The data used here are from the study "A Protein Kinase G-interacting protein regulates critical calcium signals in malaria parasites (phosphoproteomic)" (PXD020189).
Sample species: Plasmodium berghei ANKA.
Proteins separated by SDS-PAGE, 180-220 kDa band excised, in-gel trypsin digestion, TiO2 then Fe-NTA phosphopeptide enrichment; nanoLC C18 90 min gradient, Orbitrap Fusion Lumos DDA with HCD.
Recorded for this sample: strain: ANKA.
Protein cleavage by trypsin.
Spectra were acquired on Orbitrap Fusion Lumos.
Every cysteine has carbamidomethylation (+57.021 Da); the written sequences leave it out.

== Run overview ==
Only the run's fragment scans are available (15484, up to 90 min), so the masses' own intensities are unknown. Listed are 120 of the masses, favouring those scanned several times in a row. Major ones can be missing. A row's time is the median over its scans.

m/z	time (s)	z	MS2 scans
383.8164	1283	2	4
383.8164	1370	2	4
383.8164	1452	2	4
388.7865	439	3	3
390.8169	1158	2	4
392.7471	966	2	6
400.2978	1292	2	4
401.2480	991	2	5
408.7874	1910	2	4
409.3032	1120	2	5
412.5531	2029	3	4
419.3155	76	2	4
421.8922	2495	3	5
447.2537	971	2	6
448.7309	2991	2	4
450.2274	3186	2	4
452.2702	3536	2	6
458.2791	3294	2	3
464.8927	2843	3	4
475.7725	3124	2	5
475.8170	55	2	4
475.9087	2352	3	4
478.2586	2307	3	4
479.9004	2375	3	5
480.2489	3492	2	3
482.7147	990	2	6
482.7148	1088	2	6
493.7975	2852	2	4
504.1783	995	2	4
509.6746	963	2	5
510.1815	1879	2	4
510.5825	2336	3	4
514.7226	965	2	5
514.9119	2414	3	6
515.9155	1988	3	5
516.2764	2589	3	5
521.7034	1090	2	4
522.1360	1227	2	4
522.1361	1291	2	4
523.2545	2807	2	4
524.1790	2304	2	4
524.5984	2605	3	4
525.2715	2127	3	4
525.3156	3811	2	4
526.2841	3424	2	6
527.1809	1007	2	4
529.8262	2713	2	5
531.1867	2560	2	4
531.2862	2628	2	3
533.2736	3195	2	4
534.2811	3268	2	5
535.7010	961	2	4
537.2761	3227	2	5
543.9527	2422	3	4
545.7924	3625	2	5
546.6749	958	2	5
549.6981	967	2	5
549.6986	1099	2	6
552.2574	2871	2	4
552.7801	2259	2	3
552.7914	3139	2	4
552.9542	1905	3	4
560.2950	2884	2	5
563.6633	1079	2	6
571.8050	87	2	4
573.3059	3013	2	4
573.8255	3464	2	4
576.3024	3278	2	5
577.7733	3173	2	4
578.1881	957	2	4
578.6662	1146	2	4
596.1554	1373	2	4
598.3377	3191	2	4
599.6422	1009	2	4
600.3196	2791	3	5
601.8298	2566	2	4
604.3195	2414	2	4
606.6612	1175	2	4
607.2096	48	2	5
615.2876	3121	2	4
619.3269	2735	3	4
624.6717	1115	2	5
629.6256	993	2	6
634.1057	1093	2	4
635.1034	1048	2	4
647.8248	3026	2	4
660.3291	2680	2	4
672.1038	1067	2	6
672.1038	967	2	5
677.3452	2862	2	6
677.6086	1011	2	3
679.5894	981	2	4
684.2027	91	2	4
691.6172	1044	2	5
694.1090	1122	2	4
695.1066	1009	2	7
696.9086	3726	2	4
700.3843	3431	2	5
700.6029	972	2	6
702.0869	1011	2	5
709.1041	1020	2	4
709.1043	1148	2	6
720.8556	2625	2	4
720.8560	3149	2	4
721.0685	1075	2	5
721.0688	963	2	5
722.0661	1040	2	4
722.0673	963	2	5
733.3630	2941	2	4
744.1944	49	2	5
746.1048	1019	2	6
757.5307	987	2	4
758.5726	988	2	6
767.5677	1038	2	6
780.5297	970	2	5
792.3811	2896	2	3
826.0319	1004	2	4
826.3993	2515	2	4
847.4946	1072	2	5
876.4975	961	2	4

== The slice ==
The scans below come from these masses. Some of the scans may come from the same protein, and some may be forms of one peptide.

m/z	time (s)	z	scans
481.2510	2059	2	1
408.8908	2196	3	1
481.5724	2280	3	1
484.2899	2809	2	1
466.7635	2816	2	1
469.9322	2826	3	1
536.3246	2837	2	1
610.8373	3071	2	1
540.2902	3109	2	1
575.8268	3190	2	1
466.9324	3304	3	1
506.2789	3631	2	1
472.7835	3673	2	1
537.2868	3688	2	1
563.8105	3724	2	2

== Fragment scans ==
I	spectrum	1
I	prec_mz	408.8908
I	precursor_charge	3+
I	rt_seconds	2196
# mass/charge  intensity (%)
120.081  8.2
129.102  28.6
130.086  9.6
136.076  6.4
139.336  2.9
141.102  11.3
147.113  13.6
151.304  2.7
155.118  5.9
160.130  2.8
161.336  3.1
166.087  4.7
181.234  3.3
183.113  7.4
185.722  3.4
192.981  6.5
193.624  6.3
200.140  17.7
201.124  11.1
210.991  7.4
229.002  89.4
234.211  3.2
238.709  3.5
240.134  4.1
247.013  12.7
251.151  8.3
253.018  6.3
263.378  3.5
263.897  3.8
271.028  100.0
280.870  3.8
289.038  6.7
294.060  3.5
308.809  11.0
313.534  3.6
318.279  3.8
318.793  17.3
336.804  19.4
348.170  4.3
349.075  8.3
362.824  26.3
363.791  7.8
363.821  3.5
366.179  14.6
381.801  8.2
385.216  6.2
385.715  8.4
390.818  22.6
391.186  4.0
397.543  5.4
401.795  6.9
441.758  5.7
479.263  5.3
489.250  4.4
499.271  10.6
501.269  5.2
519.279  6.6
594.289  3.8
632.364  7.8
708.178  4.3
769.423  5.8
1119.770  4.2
Explained peaks: y1-H2O 129.102, y1-NH3 130.086, y1 147.113, y3-H2O++ 193.624, a2 200.140, y6++ 385.216, y7++ 441.758, y8++ 499.271, y4-H2O 501.269, y4 519.279, y5 632.364, y6 769.423
Peptide matches:
1) NIDIHIDEKK, fairly confident
Protein: CFAP65-like ninth Ig-like domain-containing protein (PBANKA_0925700, A0A509AQ06)

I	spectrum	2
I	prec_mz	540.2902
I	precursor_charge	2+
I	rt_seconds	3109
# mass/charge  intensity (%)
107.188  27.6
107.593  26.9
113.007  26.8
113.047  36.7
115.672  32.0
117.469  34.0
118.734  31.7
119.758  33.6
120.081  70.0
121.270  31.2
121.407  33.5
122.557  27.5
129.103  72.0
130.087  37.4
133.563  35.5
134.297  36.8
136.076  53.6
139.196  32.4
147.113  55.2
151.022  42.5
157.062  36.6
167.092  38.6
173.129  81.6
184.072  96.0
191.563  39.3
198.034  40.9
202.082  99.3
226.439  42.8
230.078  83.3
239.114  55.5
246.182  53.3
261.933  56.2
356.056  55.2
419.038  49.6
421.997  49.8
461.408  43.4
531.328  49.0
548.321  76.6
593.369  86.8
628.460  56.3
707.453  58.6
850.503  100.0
Explained peaks: y1-H2O 129.103, y1-NH3 130.087, immonium Y 136.076, y1 147.113, a2 202.082, b2 230.078, y2 246.182, y5 593.369, y8 850.503
Peptide matches:
1) NDGSLYAIVK, leaning
Protein: CFAP65-like ninth Ig-like domain-containing protein (PBANKA_0925700, A0A509AQ06), if the peptide is right

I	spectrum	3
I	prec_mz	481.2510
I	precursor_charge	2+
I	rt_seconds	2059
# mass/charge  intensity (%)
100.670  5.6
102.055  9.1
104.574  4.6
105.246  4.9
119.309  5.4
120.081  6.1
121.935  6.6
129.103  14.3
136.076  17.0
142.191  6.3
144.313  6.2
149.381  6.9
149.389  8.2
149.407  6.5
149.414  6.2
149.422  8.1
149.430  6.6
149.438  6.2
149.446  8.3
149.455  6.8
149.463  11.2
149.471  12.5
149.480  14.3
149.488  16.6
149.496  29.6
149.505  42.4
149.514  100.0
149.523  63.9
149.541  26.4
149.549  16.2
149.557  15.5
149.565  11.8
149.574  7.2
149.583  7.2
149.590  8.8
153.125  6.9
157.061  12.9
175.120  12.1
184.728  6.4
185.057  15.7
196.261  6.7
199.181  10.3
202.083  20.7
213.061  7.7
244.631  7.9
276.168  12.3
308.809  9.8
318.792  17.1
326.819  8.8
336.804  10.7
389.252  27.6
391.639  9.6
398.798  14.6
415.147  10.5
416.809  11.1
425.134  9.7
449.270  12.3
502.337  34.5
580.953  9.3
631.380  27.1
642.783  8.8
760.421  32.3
Explained peaks: immonium E 102.055, y1 175.120, b2-NH3 185.057, b2 202.083, y2 276.168, y3 389.252, y4 502.337, y5 631.380, y6 760.421
Peptide matches:
1) SNEELITR, confident
Protein: CFAP65-like ninth Ig-like domain-containing protein (PBANKA_0925700, A0A509AQ06)

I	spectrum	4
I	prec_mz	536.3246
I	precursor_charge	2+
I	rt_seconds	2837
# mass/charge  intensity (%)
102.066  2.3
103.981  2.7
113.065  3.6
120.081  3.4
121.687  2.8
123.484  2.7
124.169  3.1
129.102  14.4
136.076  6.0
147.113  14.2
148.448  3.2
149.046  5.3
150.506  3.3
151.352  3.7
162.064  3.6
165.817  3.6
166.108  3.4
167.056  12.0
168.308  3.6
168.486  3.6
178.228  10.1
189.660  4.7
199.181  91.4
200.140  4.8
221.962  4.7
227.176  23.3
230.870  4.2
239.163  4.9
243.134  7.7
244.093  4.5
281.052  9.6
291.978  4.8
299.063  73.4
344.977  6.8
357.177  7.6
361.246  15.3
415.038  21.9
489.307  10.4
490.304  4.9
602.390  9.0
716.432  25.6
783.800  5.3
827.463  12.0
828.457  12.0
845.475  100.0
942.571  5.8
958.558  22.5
Explained peaks: y1-H2O 129.102, y1 147.113, a2 199.181, b2 227.176, internal IE 243.134, internal EN 244.093, internal IEN 357.177, y3 361.246, y4 489.307, y5 602.390, y6 716.432, y7-H2O 827.463, y7 845.475, y8 958.558
Peptide matches:
1) IIENIQTLK, confident
Protein: CFAP65-like ninth Ig-like domain-containing protein (PBANKA_0925700, A0A509AQ06)

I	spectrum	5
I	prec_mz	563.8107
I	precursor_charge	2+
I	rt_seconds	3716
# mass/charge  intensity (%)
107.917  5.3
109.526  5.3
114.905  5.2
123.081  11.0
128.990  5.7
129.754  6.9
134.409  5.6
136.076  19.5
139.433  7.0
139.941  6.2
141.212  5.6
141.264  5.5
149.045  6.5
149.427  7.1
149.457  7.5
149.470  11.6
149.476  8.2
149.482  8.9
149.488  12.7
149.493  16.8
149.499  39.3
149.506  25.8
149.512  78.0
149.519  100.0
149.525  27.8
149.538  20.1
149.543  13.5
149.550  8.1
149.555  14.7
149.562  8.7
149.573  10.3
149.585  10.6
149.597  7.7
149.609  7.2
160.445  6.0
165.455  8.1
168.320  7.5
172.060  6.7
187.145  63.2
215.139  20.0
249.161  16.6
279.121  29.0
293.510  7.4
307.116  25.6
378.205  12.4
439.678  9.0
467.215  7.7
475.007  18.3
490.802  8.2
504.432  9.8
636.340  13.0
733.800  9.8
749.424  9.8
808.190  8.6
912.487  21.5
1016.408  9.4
Explained peaks: immonium Y 136.076, a2 187.145, b2 215.139, b3 378.205, y5 636.340, y6 749.424, y7 912.487
Peptide matches:
1) TLYIFENVK, fairly confident
Protein: CFAP65-like ninth Ig-like domain-containing protein (PBANKA_0925700, A0A509AQ06)

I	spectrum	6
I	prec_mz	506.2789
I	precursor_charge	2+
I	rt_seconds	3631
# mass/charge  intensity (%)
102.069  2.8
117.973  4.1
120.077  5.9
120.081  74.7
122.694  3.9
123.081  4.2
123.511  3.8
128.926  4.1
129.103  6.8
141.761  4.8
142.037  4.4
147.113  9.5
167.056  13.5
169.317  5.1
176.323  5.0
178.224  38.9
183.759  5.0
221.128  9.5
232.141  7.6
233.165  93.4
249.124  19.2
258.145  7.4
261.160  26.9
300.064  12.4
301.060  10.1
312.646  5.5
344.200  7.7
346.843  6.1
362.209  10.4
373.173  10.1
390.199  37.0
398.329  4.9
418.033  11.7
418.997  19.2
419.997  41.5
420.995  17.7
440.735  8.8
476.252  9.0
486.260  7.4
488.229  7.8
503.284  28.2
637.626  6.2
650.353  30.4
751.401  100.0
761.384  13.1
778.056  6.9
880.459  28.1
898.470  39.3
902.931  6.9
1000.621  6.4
Explained peaks: immonium F 120.081, y1-H2O 129.103, y1 147.113, internal FT-CO 221.128, a2 233.165, internal FT 249.124, y2-H2O 258.145, b2 261.160, b3-H2O 344.200, b3 362.209, y3-NH3 373.173, y3 390.199, y7-H2O++ 440.735, internal TFLN 476.252, y4-NH3 486.260, y4 503.284, y5 650.353, y6 751.401, y7-H2O 880.459, y7 898.470
Peptide matches:
1) IFTFLNEK, confident
Protein: CFAP65-like ninth Ig-like domain-containing protein (PBANKA_0925700, A0A509AQ06)

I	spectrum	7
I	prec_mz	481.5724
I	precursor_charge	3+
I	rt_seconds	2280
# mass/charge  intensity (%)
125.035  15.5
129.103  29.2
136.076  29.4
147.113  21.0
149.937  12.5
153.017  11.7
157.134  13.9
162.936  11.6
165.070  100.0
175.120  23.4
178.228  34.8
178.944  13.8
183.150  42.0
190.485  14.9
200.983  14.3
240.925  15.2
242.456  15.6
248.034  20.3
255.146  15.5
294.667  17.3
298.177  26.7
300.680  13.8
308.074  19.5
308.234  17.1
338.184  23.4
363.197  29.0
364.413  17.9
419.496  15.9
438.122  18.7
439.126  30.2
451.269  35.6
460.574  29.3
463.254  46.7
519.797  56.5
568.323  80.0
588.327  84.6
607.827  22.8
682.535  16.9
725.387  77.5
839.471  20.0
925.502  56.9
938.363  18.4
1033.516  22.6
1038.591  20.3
Explained peaks: immonium Y 136.076, y1 175.120, y4++ 294.667, internal PLS 298.177, b2 308.074, y2 338.184, y5++ 363.197, y3 451.269, y7++ 463.254, y8++ 519.797, y9++ 568.323, y4 588.327, y5 725.387, y7 925.502, y8 1038.591
Peptide matches:
1) M[Oxidation]CPLSIHHIYR, confident
Protein: CFAP65-like ninth Ig-like domain-containing protein (PBANKA_0925700, A0A509AQ06)

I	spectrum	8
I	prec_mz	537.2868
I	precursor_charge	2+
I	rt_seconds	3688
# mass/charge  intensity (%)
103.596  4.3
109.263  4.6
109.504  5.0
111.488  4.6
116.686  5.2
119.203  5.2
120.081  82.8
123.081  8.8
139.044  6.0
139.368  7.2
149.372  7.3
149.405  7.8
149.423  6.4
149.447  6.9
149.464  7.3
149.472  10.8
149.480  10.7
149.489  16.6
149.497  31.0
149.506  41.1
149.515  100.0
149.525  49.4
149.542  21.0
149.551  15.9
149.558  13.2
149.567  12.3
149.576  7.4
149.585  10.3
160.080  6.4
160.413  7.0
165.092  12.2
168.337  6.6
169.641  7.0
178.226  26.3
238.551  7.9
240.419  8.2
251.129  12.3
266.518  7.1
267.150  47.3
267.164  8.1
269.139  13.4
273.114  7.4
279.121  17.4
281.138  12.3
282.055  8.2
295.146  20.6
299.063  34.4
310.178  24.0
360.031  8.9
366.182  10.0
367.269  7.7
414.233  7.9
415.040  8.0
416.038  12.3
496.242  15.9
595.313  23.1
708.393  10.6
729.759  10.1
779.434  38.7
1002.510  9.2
Explained peaks: immonium F 120.081, a2 267.150, b2 295.146, y2 310.178, b3 366.182, y4 496.242, y5 595.313, y6 708.393, y7 779.434
Peptide matches:
1) FFAIVGEYK, confident
Protein: CFAP65-like ninth Ig-like domain-containing protein (PBANKA_0925700, A0A509AQ06)

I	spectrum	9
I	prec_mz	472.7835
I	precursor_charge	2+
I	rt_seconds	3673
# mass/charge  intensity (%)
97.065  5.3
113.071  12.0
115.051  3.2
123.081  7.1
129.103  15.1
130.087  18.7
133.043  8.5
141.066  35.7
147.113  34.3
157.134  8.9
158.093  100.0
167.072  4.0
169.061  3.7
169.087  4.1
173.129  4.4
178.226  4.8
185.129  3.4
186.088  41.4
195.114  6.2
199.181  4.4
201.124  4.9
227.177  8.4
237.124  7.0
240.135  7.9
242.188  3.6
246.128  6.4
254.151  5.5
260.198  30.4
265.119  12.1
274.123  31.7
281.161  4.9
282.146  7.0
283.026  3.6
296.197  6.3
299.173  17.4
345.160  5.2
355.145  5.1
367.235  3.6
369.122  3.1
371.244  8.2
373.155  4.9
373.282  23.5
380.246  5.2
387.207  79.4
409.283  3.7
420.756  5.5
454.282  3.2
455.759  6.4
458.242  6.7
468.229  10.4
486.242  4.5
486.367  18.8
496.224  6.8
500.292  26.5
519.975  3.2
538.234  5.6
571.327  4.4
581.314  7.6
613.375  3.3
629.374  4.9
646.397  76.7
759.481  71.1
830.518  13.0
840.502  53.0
Explained peaks: y1-H2O 129.103, y1-NH3 130.087, immonium C(cam) 133.043, y1 147.113, internal AL-CO 157.134, a2 158.093, b2-NH3 169.061, internal AL 185.129, b2 186.088, internal LL-CO 199.181, internal LL 227.177, y2-H2O 242.188, internal LC-CO 246.128, y2 260.198, internal LC 274.123, b3-H2O 281.161, b3-NH3 282.146, b3 299.173, internal ALC 345.160, y3 373.282, y6++ 380.246, internal LCL 387.207, internal ALCL 458.242, y4 486.367, internal LCLL 500.292, y5-NH3 629.374, y5 646.397, y6 759.481, y7 830.518
Peptide matches:
1) NALCLLIK, confident
Protein: CFAP65-like ninth Ig-like domain-containing protein (PBANKA_0925700, A0A509AQ06)

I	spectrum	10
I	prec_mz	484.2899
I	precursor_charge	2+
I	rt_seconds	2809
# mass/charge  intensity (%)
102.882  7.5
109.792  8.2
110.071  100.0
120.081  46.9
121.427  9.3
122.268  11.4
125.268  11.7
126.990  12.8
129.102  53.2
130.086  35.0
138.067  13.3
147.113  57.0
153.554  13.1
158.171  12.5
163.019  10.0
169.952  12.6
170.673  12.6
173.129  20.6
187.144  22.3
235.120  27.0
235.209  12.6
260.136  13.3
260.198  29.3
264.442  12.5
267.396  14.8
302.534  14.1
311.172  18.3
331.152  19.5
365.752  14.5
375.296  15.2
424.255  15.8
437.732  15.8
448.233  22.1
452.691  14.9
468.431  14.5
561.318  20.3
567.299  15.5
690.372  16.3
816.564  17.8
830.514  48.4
Explained peaks: immonium H 110.071, immonium F 120.081, y1-H2O 129.102, y1-NH3 130.086, y1 147.113, b2 235.120, y2 260.198, internal PNV 311.172, b3-H2O 331.152, internal PNVI 424.255, b4 448.233, b5 561.318, b6-H2O 690.372, y7 830.514
Peptide matches:
1) HPNVIFLK, confident
Protein: non-specific serine/threonine protein kinase (PBANKA_0925200, A0A509AJV2)

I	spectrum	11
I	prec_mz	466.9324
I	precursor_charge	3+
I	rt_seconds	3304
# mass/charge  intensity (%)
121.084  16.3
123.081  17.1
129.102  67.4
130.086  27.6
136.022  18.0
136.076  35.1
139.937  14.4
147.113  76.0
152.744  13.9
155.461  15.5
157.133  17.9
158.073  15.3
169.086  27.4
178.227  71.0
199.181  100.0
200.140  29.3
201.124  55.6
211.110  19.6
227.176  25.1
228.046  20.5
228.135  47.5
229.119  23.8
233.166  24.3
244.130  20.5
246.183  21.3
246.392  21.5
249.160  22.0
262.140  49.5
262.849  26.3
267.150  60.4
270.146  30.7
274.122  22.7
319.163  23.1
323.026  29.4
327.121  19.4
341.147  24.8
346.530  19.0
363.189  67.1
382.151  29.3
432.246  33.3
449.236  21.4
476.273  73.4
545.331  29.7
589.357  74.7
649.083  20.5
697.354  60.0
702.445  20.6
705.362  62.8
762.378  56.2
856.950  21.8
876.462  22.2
Explained peaks: y1-H2O 129.102, y1-NH3 130.086, y1 147.113, a2 201.124, b2-H2O 211.110, b2 229.119, y2-H2O 244.130, y2 262.140, internal PEN 341.147, y3 363.189, y4 476.273, y5 589.357, b6 697.354, y6 702.445
Peptide matches:
1) DIKPENILLTDK, confident
Protein: non-specific serine/threonine protein kinase (PBANKA_0925200, A0A509AJV2)
Another precursor seems to contribute: LLCLIGDK/2 at m/z 466.27, with b2 227.176, y3 319.163, y4 432.246, y5 545.331, y6 705.362

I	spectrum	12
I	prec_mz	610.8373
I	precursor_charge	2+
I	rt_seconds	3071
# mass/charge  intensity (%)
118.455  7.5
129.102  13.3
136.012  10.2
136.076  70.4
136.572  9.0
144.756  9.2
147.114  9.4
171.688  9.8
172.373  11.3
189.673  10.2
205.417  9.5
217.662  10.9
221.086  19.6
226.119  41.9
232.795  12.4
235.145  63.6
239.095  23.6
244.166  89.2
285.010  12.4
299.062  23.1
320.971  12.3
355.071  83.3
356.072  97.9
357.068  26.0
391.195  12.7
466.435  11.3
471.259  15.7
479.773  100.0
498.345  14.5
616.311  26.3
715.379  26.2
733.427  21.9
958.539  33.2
Explained peaks: y1-H2O 129.102, immonium Y 136.076, y1 147.114, internal PQ 226.119, a2 235.145, y2 244.166, y8-NH3++ 471.259, y8++ 479.773, internal PQINY 616.311, b6 715.379, y6 733.427, y8 958.539
Peptide matches:
1) VYPQINYVPK, confident
Protein: CFAP65-like ninth Ig-like domain-containing protein (PBANKA_0925700, A0A509AQ06)

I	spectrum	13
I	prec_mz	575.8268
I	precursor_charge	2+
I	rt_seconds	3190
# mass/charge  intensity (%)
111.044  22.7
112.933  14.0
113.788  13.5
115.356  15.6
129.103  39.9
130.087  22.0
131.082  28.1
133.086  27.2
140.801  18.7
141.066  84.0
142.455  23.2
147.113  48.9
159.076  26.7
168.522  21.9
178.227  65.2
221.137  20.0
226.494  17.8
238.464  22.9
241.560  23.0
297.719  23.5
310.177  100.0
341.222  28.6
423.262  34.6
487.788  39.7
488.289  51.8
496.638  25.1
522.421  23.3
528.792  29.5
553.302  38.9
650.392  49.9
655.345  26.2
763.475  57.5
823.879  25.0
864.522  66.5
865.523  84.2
Explained peaks: y1-H2O 129.103, y1-NH3 130.087, a2 131.082, b2-H2O 141.066, y1 147.113, b2 159.076, y2 310.177, internal INL 341.222, y3 423.262, y8-H2O++ 487.788, y5 650.392, y6 763.475, y7 864.522
Peptide matches:
1) GTQTINLLYK, confident
Protein: CFAP65-like ninth Ig-like domain-containing protein (PBANKA_0925700, A0A509AQ06)

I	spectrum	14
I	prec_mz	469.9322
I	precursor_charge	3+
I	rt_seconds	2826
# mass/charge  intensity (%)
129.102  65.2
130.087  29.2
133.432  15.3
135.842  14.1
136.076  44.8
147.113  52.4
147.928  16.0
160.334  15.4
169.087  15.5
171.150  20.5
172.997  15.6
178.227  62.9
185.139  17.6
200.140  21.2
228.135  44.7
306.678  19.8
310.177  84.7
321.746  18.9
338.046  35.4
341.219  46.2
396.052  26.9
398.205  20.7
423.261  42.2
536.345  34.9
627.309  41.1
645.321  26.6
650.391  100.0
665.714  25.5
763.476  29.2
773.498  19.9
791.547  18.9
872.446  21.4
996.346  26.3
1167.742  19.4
Compared with scan 13, the neutral mass is about 257.14 Da heavier. Shared peaks include scan 13's y1, y2, y3, y5 and y6.
Explained peaks: y1-H2O 129.102, y1-NH3 130.087, immonium Y 136.076, y1 147.113, internal IN-CO 200.140, internal IN 228.135, y2 310.177, internal INL 341.219, b4-H2O 398.205, y3 423.261, y4 536.345, b6-H2O 627.309, b6 645.321, y5 650.391, y6 763.476, b8 872.446
Peptide matches:
1) EKGTQTINLLYK, confident
Protein: CFAP65-like ninth Ig-like domain-containing protein (PBANKA_0925700, A0A509AQ06)

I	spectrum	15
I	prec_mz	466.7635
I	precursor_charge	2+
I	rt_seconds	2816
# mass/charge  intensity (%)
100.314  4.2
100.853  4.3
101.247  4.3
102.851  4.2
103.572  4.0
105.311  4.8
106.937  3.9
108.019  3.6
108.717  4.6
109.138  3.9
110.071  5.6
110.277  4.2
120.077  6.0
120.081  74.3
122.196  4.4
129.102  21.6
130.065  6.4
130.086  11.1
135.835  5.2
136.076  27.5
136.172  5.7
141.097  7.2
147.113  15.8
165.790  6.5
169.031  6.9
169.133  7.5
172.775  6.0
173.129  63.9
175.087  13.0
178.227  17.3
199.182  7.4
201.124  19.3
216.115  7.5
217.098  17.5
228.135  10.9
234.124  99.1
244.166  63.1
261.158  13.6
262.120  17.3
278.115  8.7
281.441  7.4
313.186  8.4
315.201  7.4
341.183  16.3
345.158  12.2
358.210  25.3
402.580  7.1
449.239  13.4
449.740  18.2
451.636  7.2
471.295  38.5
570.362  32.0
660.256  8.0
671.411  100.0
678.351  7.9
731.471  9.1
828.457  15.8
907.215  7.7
Explained peaks: immonium F 120.081, y1-H2O 129.102, y1-NH3 130.086, y1 147.113, internal TV-CO 173.129, internal TV 201.124, internal LN 228.135, a2 234.124, y2 244.166, b2 262.120, y3-NH3 341.183, b3-H2O 345.158, y3 358.210, y4 471.295, y5 570.362, y6 671.411
Peptide matches:
1) NFTVLNPK, confident
Protein: CFAP65-like ninth Ig-like domain-containing protein (PBANKA_0925700, A0A509AQ06)

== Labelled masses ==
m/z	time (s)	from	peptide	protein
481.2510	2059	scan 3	SNEELITR	CFAP65-like ninth Ig-like domain-containing protein (A0A509AQ06)
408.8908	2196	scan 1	NIDIHIDEKK	CFAP65-like ninth Ig-like domain-containing protein (A0A509AQ06)
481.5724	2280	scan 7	M[Oxidation]CPLSIHHIYR	CFAP65-like ninth Ig-like domain-containing protein (A0A509AQ06)
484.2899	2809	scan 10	HPNVIFLK	non-specific serine/threonine protein kinase (A0A509AJV2)
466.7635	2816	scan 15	NFTVLNPK	CFAP65-like ninth Ig-like domain-containing protein (A0A509AQ06)
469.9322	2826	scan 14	EKGTQTINLLYK	CFAP65-like ninth Ig-like domain-containing protein (A0A509AQ06)
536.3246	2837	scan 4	IIENIQTLK	CFAP65-like ninth Ig-like domain-containing protein (A0A509AQ06)
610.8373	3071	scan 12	VYPQINYVPK	CFAP65-like ninth Ig-like domain-containing protein (A0A509AQ06)
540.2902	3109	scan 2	NDGSLYAIVK (uncertain)	CFAP65-like ninth Ig-like domain-containing protein (A0A509AQ06), if the peptide is right
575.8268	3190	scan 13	GTQTINLLYK	CFAP65-like ninth Ig-like domain-containing protein (A0A509AQ06)
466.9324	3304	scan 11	DIKPENILLTDK	non-specific serine/threonine protein kinase (A0A509AJV2)
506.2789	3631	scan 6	IFTFLNEK	CFAP65-like ninth Ig-like domain-containing protein (A0A509AQ06)
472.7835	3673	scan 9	NALCLLIK	CFAP65-like ninth Ig-like domain-containing protein (A0A509AQ06)
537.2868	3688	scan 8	FFAIVGEYK	CFAP65-like ninth Ig-like domain-containing protein (A0A509AQ06)
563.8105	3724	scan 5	TLYIFENVK	CFAP65-like ninth Ig-like domain-containing protein (A0A509AQ06)

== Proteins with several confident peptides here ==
- Scans 1, 3, 4, 5, 6, 7, 8, 9, 12, 13, 14 and 15: 12 peptides of CFAP65-like ninth Ig-like domain-containing protein (PBANKA_0925700, A0A509AQ06). These scans cover residues 137-144, 324-331, 385-393, 481-491, 719-728, 808-815, 820-829, 1033-1041, 1197-1208, 1287-1294 and 1554-1562 of its 1799 residues. Scan 2 may belong here too.
- Scans 10 and 11: 2 peptides of non-specific serine/threonine protein kinase (PBANKA_0925200, A0A509AJV2). These scans cover residues 1552-1559 and 1618-1629 of its 1903 residues.